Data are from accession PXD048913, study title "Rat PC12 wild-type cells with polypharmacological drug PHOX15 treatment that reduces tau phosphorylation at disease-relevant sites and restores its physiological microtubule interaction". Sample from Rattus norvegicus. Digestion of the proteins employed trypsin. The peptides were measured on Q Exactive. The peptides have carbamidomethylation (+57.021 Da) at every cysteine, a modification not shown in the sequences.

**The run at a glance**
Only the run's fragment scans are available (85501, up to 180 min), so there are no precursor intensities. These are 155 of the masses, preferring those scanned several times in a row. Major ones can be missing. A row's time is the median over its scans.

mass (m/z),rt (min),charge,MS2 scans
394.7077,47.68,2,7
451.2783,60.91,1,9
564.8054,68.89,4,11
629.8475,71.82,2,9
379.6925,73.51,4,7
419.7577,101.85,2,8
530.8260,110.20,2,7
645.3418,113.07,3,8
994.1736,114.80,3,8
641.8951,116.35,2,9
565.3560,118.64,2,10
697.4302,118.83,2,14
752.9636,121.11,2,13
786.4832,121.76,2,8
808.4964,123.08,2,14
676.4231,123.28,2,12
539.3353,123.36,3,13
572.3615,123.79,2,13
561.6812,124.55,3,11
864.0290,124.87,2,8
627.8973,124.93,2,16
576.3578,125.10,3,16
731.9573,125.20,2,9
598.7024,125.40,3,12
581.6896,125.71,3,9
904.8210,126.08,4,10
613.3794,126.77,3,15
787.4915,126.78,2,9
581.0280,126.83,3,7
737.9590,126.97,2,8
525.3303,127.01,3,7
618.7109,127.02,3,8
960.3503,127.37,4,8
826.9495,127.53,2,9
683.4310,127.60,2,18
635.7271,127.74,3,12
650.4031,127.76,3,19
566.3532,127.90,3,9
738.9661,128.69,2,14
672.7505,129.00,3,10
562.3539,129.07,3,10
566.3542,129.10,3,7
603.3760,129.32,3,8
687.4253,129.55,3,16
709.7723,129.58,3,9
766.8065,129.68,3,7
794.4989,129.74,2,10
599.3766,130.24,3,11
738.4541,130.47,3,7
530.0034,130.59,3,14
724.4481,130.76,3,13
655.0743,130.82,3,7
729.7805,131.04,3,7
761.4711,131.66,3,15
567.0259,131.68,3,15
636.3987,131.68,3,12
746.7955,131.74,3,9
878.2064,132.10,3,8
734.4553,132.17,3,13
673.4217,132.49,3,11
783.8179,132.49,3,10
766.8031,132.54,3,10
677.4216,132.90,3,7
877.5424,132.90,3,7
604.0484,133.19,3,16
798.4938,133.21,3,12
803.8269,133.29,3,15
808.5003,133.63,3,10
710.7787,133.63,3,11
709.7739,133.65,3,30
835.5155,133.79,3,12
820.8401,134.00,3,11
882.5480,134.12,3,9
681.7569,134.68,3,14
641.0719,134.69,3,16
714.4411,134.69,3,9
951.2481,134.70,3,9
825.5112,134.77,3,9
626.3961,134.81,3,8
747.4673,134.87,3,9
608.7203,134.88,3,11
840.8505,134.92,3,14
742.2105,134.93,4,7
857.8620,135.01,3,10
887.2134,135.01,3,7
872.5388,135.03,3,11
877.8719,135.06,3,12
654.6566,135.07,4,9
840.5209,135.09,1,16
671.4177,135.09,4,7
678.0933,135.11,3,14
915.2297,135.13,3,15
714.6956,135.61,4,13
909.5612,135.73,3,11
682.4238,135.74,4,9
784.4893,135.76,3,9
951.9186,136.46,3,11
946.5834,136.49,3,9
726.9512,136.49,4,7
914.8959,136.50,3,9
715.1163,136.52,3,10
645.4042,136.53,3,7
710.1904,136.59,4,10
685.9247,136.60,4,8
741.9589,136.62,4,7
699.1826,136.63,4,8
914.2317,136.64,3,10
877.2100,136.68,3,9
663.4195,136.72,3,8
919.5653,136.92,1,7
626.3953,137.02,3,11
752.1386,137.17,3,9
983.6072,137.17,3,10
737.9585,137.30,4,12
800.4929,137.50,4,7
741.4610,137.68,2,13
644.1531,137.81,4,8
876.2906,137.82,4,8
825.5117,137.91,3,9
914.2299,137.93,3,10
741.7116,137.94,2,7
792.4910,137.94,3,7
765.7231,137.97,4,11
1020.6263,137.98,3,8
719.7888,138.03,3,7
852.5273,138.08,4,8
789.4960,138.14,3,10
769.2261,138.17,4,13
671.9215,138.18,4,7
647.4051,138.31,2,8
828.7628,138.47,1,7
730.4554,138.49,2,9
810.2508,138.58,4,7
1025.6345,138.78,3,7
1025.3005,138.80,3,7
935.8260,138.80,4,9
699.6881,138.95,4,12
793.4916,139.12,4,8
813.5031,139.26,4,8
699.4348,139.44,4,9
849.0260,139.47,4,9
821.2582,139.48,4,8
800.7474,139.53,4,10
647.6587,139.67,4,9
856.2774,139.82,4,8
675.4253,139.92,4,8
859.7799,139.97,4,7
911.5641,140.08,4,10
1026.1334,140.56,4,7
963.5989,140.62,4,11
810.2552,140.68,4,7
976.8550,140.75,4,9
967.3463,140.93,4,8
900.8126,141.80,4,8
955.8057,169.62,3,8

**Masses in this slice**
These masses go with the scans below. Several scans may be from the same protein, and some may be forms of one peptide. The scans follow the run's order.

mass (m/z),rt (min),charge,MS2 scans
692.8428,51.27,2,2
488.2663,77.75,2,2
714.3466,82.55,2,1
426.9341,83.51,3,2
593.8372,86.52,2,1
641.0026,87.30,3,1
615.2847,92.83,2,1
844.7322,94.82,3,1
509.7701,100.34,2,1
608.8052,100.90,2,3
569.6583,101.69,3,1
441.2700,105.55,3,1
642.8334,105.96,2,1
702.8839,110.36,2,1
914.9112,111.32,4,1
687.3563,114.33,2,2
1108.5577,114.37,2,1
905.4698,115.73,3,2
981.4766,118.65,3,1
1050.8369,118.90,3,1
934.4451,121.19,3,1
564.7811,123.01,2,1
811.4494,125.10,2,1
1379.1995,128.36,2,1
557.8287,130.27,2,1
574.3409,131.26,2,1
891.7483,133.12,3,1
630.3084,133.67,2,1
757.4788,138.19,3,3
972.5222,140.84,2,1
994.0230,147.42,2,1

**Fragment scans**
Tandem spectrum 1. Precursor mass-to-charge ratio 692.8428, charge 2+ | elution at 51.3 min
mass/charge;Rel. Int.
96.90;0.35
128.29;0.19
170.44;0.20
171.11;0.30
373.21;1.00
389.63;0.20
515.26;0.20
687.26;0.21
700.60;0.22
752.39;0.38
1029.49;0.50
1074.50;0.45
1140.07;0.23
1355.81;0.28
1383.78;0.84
Candidates:
* LGGQNYELHPEK	90%
Labelled peaks:
b2	171.11
y3	373.21
y8^2	515.26
y6	752.39
y8	1029.49

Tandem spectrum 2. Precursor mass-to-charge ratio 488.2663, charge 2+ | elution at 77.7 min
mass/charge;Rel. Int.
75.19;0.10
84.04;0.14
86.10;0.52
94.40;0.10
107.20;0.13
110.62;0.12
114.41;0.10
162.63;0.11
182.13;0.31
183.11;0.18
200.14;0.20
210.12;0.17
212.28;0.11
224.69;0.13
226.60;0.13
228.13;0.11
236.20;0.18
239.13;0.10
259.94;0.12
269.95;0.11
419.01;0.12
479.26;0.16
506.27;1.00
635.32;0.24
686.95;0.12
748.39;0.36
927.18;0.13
Candidates:
* QVLEPSFR	90%
Labelled peaks:
immonium E-H2O	84.04
immonium L/I	86.10
a2	200.14
b2-H2O	210.12
b2	228.13
p-H2O^2	479.26
y4	506.27
y5	635.32
y6	748.39

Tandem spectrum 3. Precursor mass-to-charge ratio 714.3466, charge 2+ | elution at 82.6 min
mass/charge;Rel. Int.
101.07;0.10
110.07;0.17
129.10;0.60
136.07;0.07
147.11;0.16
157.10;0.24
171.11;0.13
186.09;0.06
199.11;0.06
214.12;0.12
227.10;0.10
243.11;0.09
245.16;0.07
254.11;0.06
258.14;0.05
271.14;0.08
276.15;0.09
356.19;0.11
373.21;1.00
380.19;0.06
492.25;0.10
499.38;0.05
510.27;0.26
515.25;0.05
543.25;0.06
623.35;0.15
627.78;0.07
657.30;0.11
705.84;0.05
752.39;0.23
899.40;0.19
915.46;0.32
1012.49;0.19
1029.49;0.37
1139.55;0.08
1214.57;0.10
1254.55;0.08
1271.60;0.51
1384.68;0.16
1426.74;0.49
Against scan 1, this peptide measures about 43.01 Da heavier. Shared peaks include scan 1's y3, y6, y8 and y8^2. Shifted by that mass: scan 1's b2 to 214.12.
Candidates:
* [Carbamyl]-LGGQNYELHPEK	90%
Labelled peaks:
immonium Q	101.07
immonium H	110.07
a1	129.10
immonium Y	136.07
y1	147.11
b1	157.10
int(GQ)	186.09
int(PE-CO)	199.11
b2	214.12
int(PE)	227.10
int(QN)	243.11
y2-H2O	258.14
b3	271.14
y2	276.15
y3	373.21
int(ELH)	380.19
y4-H2O	492.25
y4	510.27
y8^2	515.25
int(YELH)	543.25
y5	623.35
y11-NH3^2	627.78
p-NH3^2	705.84
y6	752.39
y7	915.46
y8	1029.49
y9-H2O	1139.55
y11	1271.60

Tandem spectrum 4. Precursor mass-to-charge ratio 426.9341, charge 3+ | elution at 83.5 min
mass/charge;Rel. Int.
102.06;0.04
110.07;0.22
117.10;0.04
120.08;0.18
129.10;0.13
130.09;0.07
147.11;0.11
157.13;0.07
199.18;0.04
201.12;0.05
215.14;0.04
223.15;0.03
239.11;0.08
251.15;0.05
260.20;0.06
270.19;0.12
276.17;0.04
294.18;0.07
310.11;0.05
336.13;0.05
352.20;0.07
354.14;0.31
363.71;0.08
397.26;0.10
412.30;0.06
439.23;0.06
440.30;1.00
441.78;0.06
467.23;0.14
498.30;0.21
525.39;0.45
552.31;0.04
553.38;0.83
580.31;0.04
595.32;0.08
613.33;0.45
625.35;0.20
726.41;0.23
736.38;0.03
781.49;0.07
Candidates:
* RILGLLDTHLK	99%
Labelled peaks:
immonium H	110.07
y1-H2O	129.10
y1-NH3	130.09
y1	147.11
int(HL-CO)	223.15
int(TH)	239.11
int(HL)	251.15
y2	260.20
b2	270.19
int(DTH-H2O)	336.13
int(THL)	352.20
int(DTH)	354.14
y6^2	363.71
y3	397.26
a4	412.30
b4	440.30
b8^2	441.78
int(LDTH)	467.23
y4	498.30
a5	525.39
b5	553.38
y5-H2O	595.32
y5	613.33
y6	726.41
b7	781.49

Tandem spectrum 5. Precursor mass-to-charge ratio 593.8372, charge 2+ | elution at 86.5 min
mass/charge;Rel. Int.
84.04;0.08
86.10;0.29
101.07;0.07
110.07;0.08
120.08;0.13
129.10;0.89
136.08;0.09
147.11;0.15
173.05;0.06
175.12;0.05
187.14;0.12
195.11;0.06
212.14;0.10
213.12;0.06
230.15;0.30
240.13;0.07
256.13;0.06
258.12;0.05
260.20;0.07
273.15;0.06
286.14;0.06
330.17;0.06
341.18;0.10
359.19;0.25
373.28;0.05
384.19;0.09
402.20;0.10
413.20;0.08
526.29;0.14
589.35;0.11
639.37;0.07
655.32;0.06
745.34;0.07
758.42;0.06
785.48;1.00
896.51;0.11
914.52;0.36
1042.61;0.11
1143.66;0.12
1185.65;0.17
Candidates:
* [Carbamyl]-TKEPVSELLK	80%
Labelled peaks:
immonium E-H2O	84.04
immonium L/I	86.10
y1-H2O	129.10
y1	147.11
b2-NH3	256.13
y2	260.20
b2	273.15
int(SEL)	330.17
y3	373.28
b3-H2O	384.19
b3	402.20
int(EPVS)	413.20
int(PVSEL)	526.29
y5	589.35
int(PVSELL)	639.37
y7	785.48
y8-H2O	896.51
y8	914.52
y9	1042.61

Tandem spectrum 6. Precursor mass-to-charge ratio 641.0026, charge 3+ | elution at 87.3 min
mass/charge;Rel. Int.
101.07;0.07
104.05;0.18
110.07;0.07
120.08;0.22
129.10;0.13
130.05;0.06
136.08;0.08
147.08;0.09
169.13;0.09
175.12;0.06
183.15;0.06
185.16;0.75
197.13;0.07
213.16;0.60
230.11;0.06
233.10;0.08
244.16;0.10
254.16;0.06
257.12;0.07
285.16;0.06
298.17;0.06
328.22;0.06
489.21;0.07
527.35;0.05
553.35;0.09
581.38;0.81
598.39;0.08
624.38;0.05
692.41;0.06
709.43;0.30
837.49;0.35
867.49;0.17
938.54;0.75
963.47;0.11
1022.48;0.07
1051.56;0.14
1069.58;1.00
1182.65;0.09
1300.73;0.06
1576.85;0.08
Candidates:
* RPTTSSSFTGFQAPPLAR	90%
Labelled peaks:
immonium Q	101.07
immonium F	120.08
y1	175.12
b2	254.16
y5	553.35
y6	624.38
b10	1022.48
Probably co-isolated: VLMTQQPRPVL (2+, m/z 641.37): b2 213.16, y3 328.22, y5 581.38, y6 709.43, y7 837.49, y8 938.54, y9 1069.58

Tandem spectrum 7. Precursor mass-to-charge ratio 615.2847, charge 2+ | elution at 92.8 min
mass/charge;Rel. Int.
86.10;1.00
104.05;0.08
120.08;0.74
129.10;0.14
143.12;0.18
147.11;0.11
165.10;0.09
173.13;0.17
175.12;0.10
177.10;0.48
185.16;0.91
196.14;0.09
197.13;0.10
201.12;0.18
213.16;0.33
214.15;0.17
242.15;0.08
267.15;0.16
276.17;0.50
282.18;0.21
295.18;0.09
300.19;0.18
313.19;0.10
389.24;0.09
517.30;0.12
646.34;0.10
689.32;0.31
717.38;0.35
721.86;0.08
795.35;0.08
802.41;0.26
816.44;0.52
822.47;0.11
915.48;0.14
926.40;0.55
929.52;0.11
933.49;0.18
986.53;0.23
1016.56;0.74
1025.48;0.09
Candidates:
* KMRM[Oxidation]TMMER	40%
* KM[Oxidation]RMTMMER	25%
* KMRMTM[Oxidation]MER	15%
* KMRMTMM[Oxidation]ER	10%
Too few site-determining ions to place the modification firmly.
Labelled peaks for the leading candidate:
immonium M	104.05
y1	175.12
b6	795.35
b7	926.40
Probably co-isolated: LVSIVAEQLEK (2+, m/z 614.86): y1 147.11, b2 213.16, b3 300.19, y3 389.24, y4 517.30, y5 646.34, y6 717.38, y7 816.44, y9 1016.56

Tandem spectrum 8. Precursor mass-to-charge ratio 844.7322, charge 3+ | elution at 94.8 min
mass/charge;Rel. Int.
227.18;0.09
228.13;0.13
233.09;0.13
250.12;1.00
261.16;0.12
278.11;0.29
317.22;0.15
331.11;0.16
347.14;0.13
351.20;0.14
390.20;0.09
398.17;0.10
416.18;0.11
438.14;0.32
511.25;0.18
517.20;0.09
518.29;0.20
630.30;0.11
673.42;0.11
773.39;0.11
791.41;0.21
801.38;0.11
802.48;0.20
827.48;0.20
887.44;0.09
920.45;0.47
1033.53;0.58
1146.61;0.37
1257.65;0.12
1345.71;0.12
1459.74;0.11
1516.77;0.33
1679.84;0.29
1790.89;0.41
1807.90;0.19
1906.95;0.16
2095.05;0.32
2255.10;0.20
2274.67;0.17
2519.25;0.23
Candidates:
* NYCSTVQYGNAQIIECLKENK	99%
Labelled peaks:
int(II)	227.18
int(VQ)	228.13
a2	250.12
y2	261.16
b2	278.11
y3	390.20
b3	438.14
y4	518.29
y6-H2O	773.39
y6	791.41
y7	920.45
y8	1033.53
y9	1146.61
y10-NH3	1257.65
y11	1345.71
y12	1459.74
y13	1516.77
y14	1679.84
y15-NH3	1790.89
y15	1807.90
y16	1906.95
y18	2095.05

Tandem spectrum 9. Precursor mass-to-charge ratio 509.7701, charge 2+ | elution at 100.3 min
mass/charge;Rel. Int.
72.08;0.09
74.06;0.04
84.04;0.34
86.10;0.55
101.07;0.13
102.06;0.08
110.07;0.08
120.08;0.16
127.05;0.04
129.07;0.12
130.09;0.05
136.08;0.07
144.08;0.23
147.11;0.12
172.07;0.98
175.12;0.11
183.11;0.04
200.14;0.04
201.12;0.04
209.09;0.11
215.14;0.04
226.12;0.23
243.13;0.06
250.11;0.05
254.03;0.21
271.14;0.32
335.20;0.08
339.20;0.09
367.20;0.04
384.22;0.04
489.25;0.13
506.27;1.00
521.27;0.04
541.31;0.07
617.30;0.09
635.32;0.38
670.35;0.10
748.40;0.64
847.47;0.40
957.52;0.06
Against scan 2, the neutral mass is about 43.01 Da heavier. Recurring here: that scan's y4, y5 and y6. Shifted by that mass: that scan's b2 to 271.14.
Candidates:
* [Carbamyl]-QVLEPSFR	90%
Labelled peaks:
immonium V	72.08
immonium E-H2O	84.04
immonium L/I	86.10
immonium Q	101.07
immonium E	102.06
immonium F	120.08
a1	144.08
b1	172.07
y1	175.12
int(LE-CO)	215.14
int(LE)	243.13
b2	271.14
b3-NH3	367.20
b3	384.22
y4-NH3	489.25
y4	506.27
y5-H2O	617.30
y5	635.32
y6	748.40
y7	847.47

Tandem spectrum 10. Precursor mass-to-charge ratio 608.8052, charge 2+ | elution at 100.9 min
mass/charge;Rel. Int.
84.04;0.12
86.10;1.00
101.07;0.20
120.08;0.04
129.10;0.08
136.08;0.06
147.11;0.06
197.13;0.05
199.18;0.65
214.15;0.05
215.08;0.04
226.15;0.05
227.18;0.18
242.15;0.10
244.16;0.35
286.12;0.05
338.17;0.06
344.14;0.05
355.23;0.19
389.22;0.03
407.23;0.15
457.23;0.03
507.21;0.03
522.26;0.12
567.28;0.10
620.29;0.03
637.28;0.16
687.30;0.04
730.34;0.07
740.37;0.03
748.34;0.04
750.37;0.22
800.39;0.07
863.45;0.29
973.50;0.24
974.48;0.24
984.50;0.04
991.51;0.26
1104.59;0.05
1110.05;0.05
Candidates:
* MTAIIFSDYR	90%
Labelled peaks:
immonium L/I	86.10
immonium F	120.08
immonium Y	136.08
b2-H2O	215.08
b3-H2O	286.12
y5	687.30
y6	800.39
y8	984.50
Probably co-isolated: IIQLLDDYPK (2+, m/z 609.34): y1 147.11, b2 227.18, y2 244.16, b3 355.23, y3 407.23, y4 522.26, y5 637.28, y6 750.37, y7 863.45, y8 991.51, y9 1104.59

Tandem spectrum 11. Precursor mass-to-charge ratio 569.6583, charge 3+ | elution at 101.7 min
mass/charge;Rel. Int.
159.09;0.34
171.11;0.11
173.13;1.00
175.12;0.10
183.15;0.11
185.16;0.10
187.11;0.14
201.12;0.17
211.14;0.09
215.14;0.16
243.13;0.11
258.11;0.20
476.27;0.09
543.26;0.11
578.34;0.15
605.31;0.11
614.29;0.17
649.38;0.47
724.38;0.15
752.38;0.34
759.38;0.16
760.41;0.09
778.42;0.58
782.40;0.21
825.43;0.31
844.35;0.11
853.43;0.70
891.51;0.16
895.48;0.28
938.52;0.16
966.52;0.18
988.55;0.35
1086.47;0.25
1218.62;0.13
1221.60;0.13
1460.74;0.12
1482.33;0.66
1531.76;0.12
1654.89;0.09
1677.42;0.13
Candidates:
* SVAGEIVLITGAGHGIGR	90%
Labelled peaks:
y1	175.12
b2	187.11
y8	724.38
y9	825.43
y10	938.52
Probably co-isolated: TVLEHYALEDDPLEAFKQR (4+, m/z 569.29): b2 201.12, y4 578.34, y5 649.38, y6 778.42, y8 988.55, y10 1218.62, y12 1460.74

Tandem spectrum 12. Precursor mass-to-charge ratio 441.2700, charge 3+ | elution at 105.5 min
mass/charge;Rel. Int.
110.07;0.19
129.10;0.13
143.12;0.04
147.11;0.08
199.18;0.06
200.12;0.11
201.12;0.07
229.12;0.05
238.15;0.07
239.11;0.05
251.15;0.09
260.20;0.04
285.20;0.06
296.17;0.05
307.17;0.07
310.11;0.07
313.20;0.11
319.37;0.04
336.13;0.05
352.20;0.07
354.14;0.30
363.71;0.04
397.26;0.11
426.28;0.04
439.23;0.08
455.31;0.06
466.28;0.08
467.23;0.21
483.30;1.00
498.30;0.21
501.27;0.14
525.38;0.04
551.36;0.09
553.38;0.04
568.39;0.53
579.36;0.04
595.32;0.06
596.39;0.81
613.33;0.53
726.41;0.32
Relative to scan 4, the neutral mass is about 43.01 Da heavier. The peaks in common include scan 4's y1, y2, y3, y4, y5, y6 and y6^2. Moved by the same mass: that scan's b2 to 313.20, b4 to 483.30, b5 to 596.39.
Candidates:
* [Carbamyl]-RILGLLDTHLK	90%
Labelled peaks:
immonium H	110.07
y1-H2O	129.10
y1	147.11
b1	200.12
int(LD-CO)	201.12
int(LD)	229.12
int(TH)	239.11
int(HL)	251.15
y2	260.20
a2	285.20
b2-NH3	296.17
y5^2	307.17
b2	313.20
int(DTH-H2O)	336.13
int(THL)	352.20
int(DTH)	354.14
y6^2	363.71
y3	397.26
b3	426.28
a4	455.31
b4-NH3	466.28
int(LDTH)	467.23
b4	483.30
y4	498.30
a5	568.39
b5-NH3	579.36
y5-H2O	595.32
b5	596.39
y5	613.33
y6	726.41

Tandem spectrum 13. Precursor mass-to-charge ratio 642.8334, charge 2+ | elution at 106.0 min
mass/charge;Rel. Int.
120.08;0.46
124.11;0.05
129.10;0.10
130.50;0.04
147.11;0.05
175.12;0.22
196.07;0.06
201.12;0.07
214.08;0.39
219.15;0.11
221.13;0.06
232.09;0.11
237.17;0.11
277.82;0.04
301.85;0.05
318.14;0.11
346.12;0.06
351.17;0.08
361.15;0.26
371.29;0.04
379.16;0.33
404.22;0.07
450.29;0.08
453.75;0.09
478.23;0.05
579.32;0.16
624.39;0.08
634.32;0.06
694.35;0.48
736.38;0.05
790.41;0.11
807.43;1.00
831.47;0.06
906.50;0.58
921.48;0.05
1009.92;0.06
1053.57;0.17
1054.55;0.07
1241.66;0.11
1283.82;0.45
Candidates:
* [Carbamyl]-STFVLDEFKR	85%
Labelled peaks:
immonium F	120.08
y1	175.12
b2-H2O	214.08
b2	232.09
a3	351.17
b3-H2O	361.15
b3	379.16
y6^2	404.22
y3	450.29
y7^2	453.75
b4	478.23
y4	579.32
p-NH3^2	634.32
y5	694.35
y6-NH3	790.41
y6	807.43
y7	906.50
y8	1053.57

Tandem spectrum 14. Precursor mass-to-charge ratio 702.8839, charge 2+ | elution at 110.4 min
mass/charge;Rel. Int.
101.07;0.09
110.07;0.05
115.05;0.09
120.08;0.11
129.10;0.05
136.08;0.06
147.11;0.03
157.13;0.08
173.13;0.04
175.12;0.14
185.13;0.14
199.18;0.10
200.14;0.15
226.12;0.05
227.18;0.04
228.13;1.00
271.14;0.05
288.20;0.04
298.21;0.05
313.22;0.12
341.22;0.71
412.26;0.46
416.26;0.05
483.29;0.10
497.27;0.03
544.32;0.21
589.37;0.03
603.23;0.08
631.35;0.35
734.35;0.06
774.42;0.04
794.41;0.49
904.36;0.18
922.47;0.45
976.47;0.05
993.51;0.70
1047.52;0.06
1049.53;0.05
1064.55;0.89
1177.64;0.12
Candidates:
* [Carbamyl]-ALIAAQYSGAQIR	90%
Labelled peaks:
immonium Q	101.07
b1	115.05
immonium Y	136.08
int(IA-CO)	157.13
y1	175.12
int(IA)	185.13
int(LI-CO)	199.18
a2	200.14
int(LI)	227.18
b2	228.13
int(AAQ)	271.14
y2	288.20
int(LIA)	298.21
a3	313.22
b3	341.22
b4	412.26
y3	416.26
b5	483.29
y5	544.32
y6	631.35
b7	774.42
y7	794.41
y8	922.47
y9	993.51
y10-NH3	1047.52
y10	1064.55
y11	1177.64

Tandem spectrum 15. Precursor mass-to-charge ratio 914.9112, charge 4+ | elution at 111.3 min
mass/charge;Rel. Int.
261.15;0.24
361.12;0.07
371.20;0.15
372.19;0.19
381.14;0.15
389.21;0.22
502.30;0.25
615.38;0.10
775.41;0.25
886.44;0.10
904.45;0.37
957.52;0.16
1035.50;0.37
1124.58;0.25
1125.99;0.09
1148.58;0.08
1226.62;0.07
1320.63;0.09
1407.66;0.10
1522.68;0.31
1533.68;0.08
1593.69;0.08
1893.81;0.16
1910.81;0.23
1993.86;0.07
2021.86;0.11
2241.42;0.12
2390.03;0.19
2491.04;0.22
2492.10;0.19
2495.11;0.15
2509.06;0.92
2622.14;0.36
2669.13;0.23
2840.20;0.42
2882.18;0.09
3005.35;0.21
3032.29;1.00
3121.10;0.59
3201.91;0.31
Candidates:
* ACEPIIHNFCHDVADNQIDSGDLMECLIQNK	99%
Labelled peaks:
y2	261.15
b3	361.12
y3-H2O	371.20
y3-NH3	372.19
y3	389.21
y4	502.30
y5	615.38
y6	775.41
y7-H2O	886.44
y7	904.45
y8	1035.50
y9	1148.58
y11	1320.63
y12	1407.66
y13	1522.68
b13	1593.69
b16	1893.81
a17	1993.86
b17	2021.86
b22-H2O	2491.04
b22	2509.06
b23	2622.14

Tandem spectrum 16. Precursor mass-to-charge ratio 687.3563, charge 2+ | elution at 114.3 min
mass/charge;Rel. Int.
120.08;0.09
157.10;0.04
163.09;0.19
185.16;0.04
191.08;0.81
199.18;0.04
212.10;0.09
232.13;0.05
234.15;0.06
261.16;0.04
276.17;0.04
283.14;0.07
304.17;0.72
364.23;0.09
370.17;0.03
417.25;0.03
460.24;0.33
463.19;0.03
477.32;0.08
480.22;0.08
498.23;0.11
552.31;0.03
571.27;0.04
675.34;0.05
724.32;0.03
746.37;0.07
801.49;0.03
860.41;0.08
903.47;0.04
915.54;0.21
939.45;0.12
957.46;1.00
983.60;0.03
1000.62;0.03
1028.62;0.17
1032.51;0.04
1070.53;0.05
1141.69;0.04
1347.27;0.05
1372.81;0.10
Candidates:
* [Carbamyl]-FLIPNASQPESK	90%
Labelled peaks:
immonium F	120.08
a1	163.09
b1	191.08
int(PN)	212.10
y2	234.15
a2	276.17
int(PNA)	283.14
b2	304.17
int(PNAS)	370.17
b3	417.25
y4	460.24
int(PNASQ)	498.23
y5-NH3	571.27
y6	675.34
y7	746.37
y8	860.41
y9-H2O	939.45
y9	957.46

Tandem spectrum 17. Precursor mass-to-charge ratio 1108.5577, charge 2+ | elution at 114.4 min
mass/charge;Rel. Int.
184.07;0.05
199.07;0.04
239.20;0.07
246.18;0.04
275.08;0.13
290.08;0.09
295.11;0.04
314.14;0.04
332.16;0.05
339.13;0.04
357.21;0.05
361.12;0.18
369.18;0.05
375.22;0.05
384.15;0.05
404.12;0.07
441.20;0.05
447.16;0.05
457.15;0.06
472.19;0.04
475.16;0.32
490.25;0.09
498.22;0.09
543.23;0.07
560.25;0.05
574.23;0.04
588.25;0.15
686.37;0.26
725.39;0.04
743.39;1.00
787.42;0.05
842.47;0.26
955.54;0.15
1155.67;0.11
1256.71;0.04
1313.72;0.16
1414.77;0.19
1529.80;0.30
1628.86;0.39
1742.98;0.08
Candidates:
* GGCEAIVDTGTSLLVGPVDEVK	99%
Labelled peaks:
y2	246.18
b3	275.08
int(CE)	290.08
y3-H2O	357.21
int(CEA)	361.12
int(GPVD)	369.18
y3	375.22
b4	404.12
int(PVDE)	441.20
a5	447.16
b5-H2O	457.15
b5	475.16
y4	490.25
a6	560.25
b6	588.25
y6	686.37
y7-H2O	725.39
y7	743.39
y8	842.47
y9	955.54
y11	1155.67
y12	1256.71
y13	1313.72
y14	1414.77
y15	1529.80
y16	1628.86

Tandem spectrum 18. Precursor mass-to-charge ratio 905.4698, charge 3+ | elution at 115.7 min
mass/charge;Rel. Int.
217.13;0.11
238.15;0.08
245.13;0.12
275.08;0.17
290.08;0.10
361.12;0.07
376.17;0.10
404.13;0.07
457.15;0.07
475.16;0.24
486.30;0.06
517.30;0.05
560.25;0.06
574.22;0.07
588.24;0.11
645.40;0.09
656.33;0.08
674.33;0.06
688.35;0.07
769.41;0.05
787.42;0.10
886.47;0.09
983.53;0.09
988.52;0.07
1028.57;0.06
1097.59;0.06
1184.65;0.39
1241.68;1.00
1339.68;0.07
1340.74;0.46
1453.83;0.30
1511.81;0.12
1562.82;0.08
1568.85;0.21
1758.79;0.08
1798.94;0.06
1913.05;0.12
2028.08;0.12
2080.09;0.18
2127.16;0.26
Against scan 17, the neutral mass is about 498.29 Da heavier. The peaks in common include scan 17's b3, b4, b5 and b6. Moved by the same mass: that scan's y4 to 988.52 (y8 here), y6 to 1184.65 (y10 here), y7 to 1241.68 (y11 here), y8 to 1340.74 (y12 here), y9 to 1453.83 (y13 here).
Candidates:
* GGCEAIVDTGTSLLVGPVDEVKELQK	99%
Labelled peaks:
b3	275.08
int(CE)	290.08
int(CEA)	361.12
b4	404.13
b5-H2O	457.15
b5	475.16
y4	517.30
a6	560.25
b6	588.24
y5	645.40
y8	988.52
y10	1184.65
y11	1241.68
y12	1340.74
y13	1453.83
y18	1913.05
y19	2028.08
y20	2127.16

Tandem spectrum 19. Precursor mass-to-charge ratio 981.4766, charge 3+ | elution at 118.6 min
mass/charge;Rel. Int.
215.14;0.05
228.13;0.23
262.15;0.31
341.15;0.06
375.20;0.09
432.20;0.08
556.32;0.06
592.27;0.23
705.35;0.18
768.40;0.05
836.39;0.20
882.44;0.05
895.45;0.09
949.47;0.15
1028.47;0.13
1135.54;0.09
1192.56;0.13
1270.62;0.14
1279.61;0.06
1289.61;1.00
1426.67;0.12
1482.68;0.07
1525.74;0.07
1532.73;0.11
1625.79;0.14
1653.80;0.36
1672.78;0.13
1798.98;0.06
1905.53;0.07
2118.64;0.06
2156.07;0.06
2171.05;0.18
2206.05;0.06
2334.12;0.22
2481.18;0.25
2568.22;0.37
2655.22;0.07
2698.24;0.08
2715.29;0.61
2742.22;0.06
Candidates:
* NIFSFYLNRDPTGQPGGELMLGGTDSR	99%
Labelled peaks:
b2	228.13
y2	262.15
int(PGGE)	341.15
b3	375.20
y6	592.27
y7	705.35
y8	836.39
b16-H2O^2	895.45
y9	949.47
y11	1135.54
y12	1192.56
b10	1270.62
y13	1289.61
b13	1525.74
b14	1653.80
y17	1672.78
y21	2171.05
y22	2334.12
y23	2481.18
y24	2568.22
y25-NH3	2698.24
y25	2715.29

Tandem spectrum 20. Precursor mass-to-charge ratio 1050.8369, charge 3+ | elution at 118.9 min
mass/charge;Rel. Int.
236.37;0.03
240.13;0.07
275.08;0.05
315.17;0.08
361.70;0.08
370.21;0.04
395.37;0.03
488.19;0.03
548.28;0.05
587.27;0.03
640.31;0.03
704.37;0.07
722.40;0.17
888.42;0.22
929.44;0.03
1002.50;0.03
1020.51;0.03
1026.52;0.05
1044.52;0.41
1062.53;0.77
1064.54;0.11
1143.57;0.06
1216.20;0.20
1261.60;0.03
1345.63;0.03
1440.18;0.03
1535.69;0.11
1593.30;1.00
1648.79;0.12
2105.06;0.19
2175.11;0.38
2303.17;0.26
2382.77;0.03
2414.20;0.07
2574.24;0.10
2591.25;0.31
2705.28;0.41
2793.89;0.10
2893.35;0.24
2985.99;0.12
Candidates:
* GSLGMNCQQALQTLIQETDPGADYRIDR	90%
Labelled peaks:
b3-H2O	240.13
int(NC)	275.08
b4	315.17
y5^2	361.70
int(CQQA)	488.19
int(DYRI)	548.28
y5	722.40
y9-H2O	1044.52
y9	1062.53
y20-NH3^2	1143.57
y11-NH3	1261.60
y13	1535.69
y14	1648.79
y19	2175.11
y20	2303.17
y21-NH3	2414.20
y22-NH3	2574.24
y22	2591.25
y23	2705.28
y25	2893.35

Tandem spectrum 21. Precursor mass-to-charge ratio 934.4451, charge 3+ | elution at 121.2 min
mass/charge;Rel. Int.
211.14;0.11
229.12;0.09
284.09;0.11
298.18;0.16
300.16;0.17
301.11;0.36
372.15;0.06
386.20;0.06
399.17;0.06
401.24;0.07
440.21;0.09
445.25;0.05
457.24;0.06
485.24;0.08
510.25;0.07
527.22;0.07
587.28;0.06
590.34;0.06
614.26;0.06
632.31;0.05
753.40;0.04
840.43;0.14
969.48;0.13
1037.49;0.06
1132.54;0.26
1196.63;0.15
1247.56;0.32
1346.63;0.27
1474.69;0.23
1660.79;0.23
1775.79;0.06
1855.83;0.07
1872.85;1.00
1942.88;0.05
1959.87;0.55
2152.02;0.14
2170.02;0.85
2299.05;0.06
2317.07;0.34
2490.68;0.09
Candidates:
* GQDLAFPLSPDWQVDYESYTWRK	99%
Labelled peaks:
int(PL)	211.14
int(DL)	229.12
b3-NH3	284.09
int(PLS)	298.18
int(DLA)	300.16
b3	301.11
int(PDW)	399.17
a5	457.24
b5	485.24
int(PLSPD)	510.25
int(PDWQ)	527.22
y4	590.34
b6	632.31
y5	753.40
y6	840.43
y7	969.48
y8	1132.54
y9	1247.56
y10	1346.63
y11	1474.69
y12	1660.79
y13	1775.79
y14-NH3	1855.83
y14	1872.85
y15-NH3	1942.88
y15	1959.87
y17-H2O	2152.02
y17	2170.02
y18-H2O	2299.05
y18	2317.07

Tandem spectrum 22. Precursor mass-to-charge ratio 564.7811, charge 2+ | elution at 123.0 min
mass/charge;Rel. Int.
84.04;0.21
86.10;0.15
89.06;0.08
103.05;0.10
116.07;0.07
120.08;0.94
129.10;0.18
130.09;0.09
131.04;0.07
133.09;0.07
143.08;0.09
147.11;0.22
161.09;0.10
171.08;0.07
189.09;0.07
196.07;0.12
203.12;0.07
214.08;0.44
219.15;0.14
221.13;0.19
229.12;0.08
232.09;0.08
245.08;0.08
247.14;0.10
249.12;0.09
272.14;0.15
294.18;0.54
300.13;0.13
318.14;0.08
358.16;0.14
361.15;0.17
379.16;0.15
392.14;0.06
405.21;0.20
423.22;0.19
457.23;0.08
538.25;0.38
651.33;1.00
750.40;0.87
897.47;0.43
Compared with scan 13, this peptide measures about 156.10 Da lighter. Recurring here: scan 13's b2 and b3. Shifted by that mass: scan 13's y3 to 294.18 (y2 here), y4 to 423.22 (y3 here), y5 to 538.25 (y4 here), y6 to 651.33 (y5 here), y7 to 750.40 (y6 here).
Candidates:
* [Carbamyl]-STFVLDEFK	90%
Labelled peaks:
immonium E-H2O	84.04
immonium L/I	86.10
a1	103.05
immonium F	120.08
y1-H2O	129.10
y1-NH3	130.09
b1	131.04
y1	147.11
b2-H2O	214.08
int(FV-CO)	219.15
int(TF-CO)	221.13
int(LD)	229.12
b2	232.09
int(DE)	245.08
int(FV)	247.14
int(TF)	249.12
y2	294.18
int(LDE)	358.16
b3-H2O	361.15
b3	379.16
int(DEF)	392.14
y3-H2O	405.21
y3	423.22
int(VLDE)	457.23
y4	538.25
y5	651.33
y6	750.40
y7	897.47

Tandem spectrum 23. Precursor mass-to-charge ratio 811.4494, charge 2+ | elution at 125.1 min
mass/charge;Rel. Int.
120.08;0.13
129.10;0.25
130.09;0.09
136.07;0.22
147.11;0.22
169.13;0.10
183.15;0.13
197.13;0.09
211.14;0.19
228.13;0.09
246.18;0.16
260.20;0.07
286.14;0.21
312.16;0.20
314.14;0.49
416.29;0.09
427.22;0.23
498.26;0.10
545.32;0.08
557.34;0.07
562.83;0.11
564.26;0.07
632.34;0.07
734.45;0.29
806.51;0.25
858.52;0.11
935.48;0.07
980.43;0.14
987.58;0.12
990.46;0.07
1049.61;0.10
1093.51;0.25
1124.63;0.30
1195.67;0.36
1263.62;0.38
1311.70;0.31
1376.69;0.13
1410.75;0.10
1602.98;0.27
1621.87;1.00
Candidates:
* [Acetyl]-GDVLAHESELLGLVK	90%
Labelled peaks:
y1-H2O	129.10
y1-NH3	130.09
y1	147.11
y2	246.18
a3	286.14
b3	314.14
y4	416.29
b4	427.22
b5	498.26
y10^2	562.83
y8	858.52
b9	980.43
y9	987.58
b10	1093.51
y10	1124.63
y11	1195.67
b12	1263.62
b13	1376.69
p	1621.87

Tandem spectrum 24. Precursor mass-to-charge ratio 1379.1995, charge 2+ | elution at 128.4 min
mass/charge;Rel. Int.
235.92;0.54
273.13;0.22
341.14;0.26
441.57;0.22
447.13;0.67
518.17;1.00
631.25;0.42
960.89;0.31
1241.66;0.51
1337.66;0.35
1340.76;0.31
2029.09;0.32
Candidates:
* [Carbamyl]-GGCEAIVDTGTSLLVGPVDEVKELQK	40%
Labelled peaks:
b4	447.13
b5	518.17
b6	631.25
y11	1241.66
y12	1340.76

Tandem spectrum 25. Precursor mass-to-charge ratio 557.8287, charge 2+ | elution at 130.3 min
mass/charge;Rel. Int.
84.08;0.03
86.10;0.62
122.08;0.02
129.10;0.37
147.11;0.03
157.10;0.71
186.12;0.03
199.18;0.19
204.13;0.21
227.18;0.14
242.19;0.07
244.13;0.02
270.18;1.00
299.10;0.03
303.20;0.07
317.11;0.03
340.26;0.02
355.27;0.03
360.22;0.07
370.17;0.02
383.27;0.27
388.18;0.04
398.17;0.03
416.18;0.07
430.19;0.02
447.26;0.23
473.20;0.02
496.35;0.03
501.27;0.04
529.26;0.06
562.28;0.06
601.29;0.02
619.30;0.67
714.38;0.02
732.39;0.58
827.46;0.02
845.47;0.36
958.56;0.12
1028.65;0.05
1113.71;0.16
Candidates:
* [Acetyl]-KVLLRCQR	35%
Labelled peaks:
immonium K-NH3	84.08
immonium L/I	86.10
int(LL-CO)	199.18
int(LL)	227.18
a2	242.19
b2	270.18
a3	355.27
b3	383.27
b4	496.35
y4	619.30
y5	732.39
y6	845.47

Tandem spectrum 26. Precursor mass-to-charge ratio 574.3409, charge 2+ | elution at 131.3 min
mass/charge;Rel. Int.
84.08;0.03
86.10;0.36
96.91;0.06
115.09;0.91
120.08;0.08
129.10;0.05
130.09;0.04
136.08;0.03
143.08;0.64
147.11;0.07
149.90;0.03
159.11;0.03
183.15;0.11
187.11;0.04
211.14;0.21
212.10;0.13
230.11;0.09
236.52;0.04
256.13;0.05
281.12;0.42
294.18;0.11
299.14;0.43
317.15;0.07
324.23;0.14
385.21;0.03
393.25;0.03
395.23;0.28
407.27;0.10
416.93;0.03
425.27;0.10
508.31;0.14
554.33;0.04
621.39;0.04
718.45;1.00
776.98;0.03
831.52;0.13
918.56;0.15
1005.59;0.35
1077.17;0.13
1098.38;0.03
Candidates:
* [Carbamyl]-VSSLPIITFK	90%
Labelled peaks:
immonium K-NH3	84.08
immonium L/I	86.10
a1	115.09
immonium F	120.08
y1-H2O	129.10
y1-NH3	130.09
b1	143.08
y1	147.11
int(LP-CO)	183.15
int(LP)	211.14
b2-H2O	212.10
b2	230.11
y2	294.18
b3-H2O	299.14
b3	317.15
int(LPI)	324.23
y3	395.23
y7-H2O^2	407.27
int(PIIT)	425.27
y4	508.31
y5	621.39
y6	718.45
y7	831.52
y8	918.56
y9	1005.59

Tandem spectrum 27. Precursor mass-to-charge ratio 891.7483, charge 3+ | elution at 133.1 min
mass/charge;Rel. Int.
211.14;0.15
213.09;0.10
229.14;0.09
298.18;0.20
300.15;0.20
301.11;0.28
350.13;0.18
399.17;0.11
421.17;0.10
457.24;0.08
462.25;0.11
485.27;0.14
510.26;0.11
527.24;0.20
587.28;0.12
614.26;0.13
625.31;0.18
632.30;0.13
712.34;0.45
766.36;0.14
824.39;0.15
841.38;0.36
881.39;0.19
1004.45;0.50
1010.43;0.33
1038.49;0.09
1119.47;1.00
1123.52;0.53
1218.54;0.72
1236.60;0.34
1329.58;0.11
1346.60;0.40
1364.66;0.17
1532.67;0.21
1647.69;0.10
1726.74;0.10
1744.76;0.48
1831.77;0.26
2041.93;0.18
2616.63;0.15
Against scan 21, the neutral mass is about 128.09 Da lighter. Recurring here: scan 21's b3 and b6. Moved by the same mass: scan 21's y4 to 462.25 (y3 here), y5 to 625.31 (y4 here), y6 to 712.34 (y5 here), y7 to 841.38 (y6 here), y8 to 1004.45 (y7 here).
Candidates:
* GQDLAFPLSPDWQVDYESYTWR	99%
Labelled peaks:
int(PL)	211.14
int(PD)	213.09
int(PLS)	298.18
int(DLA)	300.15
b3	301.11
int(PDW)	399.17
y3	462.25
int(PLSPD)	510.26
y4	625.31
b6	632.30
y5	712.34
y6	841.38
y7	1004.45
y8	1119.47
y9	1218.54
y10-NH3	1329.58
y10	1346.60
y11	1532.67
y12	1647.69
y13-H2O	1726.74
y13	1744.76
y14	1831.77
y16	2041.93

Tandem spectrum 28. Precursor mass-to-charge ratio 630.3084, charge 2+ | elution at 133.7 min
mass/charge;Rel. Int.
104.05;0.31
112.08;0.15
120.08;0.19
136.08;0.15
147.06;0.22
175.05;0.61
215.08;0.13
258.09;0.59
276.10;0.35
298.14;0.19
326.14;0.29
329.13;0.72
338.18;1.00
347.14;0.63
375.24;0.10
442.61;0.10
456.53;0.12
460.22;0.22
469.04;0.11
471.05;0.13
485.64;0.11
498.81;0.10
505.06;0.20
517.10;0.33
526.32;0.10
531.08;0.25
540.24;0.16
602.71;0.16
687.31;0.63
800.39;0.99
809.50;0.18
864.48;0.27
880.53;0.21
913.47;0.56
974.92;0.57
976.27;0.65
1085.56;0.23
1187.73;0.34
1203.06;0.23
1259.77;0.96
Candidates:
* [Carbamyl]-MTAIIFSDYR	90%
Labelled peaks:
immonium M	104.05
immonium F	120.08
immonium Y	136.08
a1	147.06
b1	175.05
b2-H2O	258.09
b2	276.10
b3-H2O	329.13
y2	338.18
b3	347.14
b4	460.22
y4	540.24
y5	687.31
y6	800.39
y7	913.47
y9	1085.56

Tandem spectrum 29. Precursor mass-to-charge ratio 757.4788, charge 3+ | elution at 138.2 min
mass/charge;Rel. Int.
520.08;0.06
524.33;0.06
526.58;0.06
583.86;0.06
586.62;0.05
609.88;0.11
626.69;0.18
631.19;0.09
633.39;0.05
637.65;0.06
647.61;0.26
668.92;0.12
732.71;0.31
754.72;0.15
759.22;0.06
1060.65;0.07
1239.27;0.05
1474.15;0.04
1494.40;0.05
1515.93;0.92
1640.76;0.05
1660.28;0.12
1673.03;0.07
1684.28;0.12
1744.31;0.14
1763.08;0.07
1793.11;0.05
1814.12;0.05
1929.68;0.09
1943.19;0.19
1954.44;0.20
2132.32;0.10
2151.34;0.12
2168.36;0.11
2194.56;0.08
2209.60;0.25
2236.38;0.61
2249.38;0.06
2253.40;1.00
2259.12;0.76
Candidates: unassigned

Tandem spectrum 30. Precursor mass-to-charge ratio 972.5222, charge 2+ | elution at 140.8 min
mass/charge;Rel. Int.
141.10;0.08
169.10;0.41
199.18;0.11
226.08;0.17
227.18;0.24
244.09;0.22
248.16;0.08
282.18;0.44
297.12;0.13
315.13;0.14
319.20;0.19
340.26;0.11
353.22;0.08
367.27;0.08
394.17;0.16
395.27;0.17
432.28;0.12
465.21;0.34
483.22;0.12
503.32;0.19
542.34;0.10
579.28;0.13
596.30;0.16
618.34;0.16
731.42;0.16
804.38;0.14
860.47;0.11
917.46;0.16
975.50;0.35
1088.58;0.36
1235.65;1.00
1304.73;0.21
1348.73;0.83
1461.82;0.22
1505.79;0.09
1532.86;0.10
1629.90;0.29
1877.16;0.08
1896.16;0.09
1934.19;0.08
Candidates:
* ENAPAIIFIDEIDAIATK	99%
Labelled peaks:
int(AP-CO)	141.10
int(AP)	169.10
int(II-CO)	199.18
b2-H2O	226.08
int(II)	227.18
b2	244.09
y2	248.16
int(PAI)	282.18
b3-H2O	297.12
b3	315.13
y3	319.20
int(APAI)	353.22
b4-H2O	394.17
int(PAII)	395.27
y4	432.28
b5-H2O	465.21
b5	483.22
y5	503.32
b6-NH3	579.28
b6	596.30
y6	618.34
y7	731.42
y8	860.47
y9	975.50
y10	1088.58
y11	1235.65
y12	1348.73
y13	1461.82
y14	1532.86
y15	1629.90

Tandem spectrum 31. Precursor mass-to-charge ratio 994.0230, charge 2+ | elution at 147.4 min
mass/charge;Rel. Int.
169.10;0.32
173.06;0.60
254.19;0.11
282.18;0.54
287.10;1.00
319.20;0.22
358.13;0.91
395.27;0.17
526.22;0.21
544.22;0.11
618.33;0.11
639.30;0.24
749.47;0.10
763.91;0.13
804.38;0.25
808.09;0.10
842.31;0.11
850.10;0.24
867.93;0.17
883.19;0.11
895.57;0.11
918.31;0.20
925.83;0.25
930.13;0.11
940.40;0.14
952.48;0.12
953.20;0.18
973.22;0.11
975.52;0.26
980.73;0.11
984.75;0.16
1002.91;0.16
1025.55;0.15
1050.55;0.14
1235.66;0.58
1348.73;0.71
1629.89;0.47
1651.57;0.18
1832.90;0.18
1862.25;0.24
Compared with scan 30, the neutral mass is about 43.00 Da heavier. Shared peaks include that scan's y3, y6, y9, y11, y12 and y15. Moved by the same mass: scan 30's b2 to 287.10, b3 to 358.13, b5 to 526.22, b6 to 639.30.
Candidates:
* [Carbamyl]-ENAPAIIFIDEIDAIATK	90%
Labelled peaks:
int(AP)	169.10
b1	173.06
int(PAI)	282.18
b2	287.10
y3	319.20
b3	358.13
int(PAII)	395.27
b5	526.22
y6	618.33
b6	639.30
y9	975.52
y11	1235.66
y12	1348.73
y15	1629.89

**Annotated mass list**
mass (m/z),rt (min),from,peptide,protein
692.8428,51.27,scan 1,LGGQNYELHPEK,Ctsd
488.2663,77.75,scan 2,QVLEPSFR,Eef1g
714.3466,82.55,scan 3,[Carbamyl]-LGGQNYELHPEK,Ctsd
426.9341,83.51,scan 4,RILGLLDTHLK,Eef1g
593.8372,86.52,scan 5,[Carbamyl]-TKEPVSELLK (uncertain),"Ctsd, if the peptide is right"
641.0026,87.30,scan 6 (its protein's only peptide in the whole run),RPTTSSSFTGFQAPPLAR,Def6 (rests on one peptide)
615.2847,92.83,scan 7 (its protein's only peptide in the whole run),KMRM[Oxidation]TMMER (site uncertain),Stx1b (rests on one peptide)
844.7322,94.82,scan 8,NYCSTVQYGNAQIIECLKENK,Glg1
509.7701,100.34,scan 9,[Carbamyl]-QVLEPSFR,Eef1g
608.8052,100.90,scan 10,MTAIIFSDYR,Glg1
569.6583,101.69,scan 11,SVAGEIVLITGAGHGIGR,Hsd17b11
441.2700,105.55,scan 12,[Carbamyl]-RILGLLDTHLK,Eef1g
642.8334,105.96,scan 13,[Carbamyl]-STFVLDEFKR,Eef1g
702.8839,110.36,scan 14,[Carbamyl]-ALIAAQYSGAQIR,Eef1g
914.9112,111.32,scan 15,ACEPIIHNFCHDVADNQIDSGDLMECLIQNK,Glg1
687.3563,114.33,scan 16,[Carbamyl]-FLIPNASQPESK,Ywhaz
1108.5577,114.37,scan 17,GGCEAIVDTGTSLLVGPVDEVK,Ctsd
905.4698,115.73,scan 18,GGCEAIVDTGTSLLVGPVDEVKELQK,Ctsd
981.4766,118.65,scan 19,NIFSFYLNRDPTGQPGGELMLGGTDSR,Ctsd
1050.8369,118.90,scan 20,GSLGMNCQQALQTLIQETDPGADYRIDR,Glg1
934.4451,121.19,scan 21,GQDLAFPLSPDWQVDYESYTWRK,Eef1g
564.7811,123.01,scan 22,[Carbamyl]-STFVLDEFK,Eef1g
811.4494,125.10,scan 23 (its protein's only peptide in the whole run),[Acetyl]-GDVLAHESELLGLVK,Armc9 (rests on one peptide)
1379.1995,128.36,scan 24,[Carbamyl]-GGCEAIVDTGTSLLVGPVDEVKELQK (only a guess),"Ctsd, if the peptide is right"
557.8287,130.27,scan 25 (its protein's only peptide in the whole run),[Acetyl]-KVLLRCQR (only a guess),"Acsm4, if the peptide is right (rests on one peptide)"
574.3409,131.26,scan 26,[Carbamyl]-VSSLPIITFK,Ctsd
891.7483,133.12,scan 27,GQDLAFPLSPDWQVDYESYTWR,Eef1g
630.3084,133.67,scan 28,[Carbamyl]-MTAIIFSDYR,Glg1
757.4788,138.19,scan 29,not assigned,-
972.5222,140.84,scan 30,ENAPAIIFIDEIDAIATK,Psmc4
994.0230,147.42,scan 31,[Carbamyl]-ENAPAIIFIDEIDAIATK,Psmc4

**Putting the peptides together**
- Scans 1, 3, 17, 18, 19 and 26: 5 peptides of Cathepsin D (Ctsd, P24268). These scans cover residues 222-248, 283-308 and 327-348 of its 407 residues. Scans 5 and 24 may belong here too.
- Scans 2, 4, 9, 12, 13, 14, 21, 22 and 27: 7 peptides of Elongation factor 1-gamma (Eef1g, Q68FR6). These scans cover residues 18-30, 137-147, 174-181, 286-295 and 379-401 of its 437 residues.
- Scans 8, 10, 15, 20 and 28: 4 peptides of Golgi apparatus protein 1 (Glg1, Q62638). These scans cover residues 215-224, 466-493, 687-717 and 824-844 of its 1171 residues.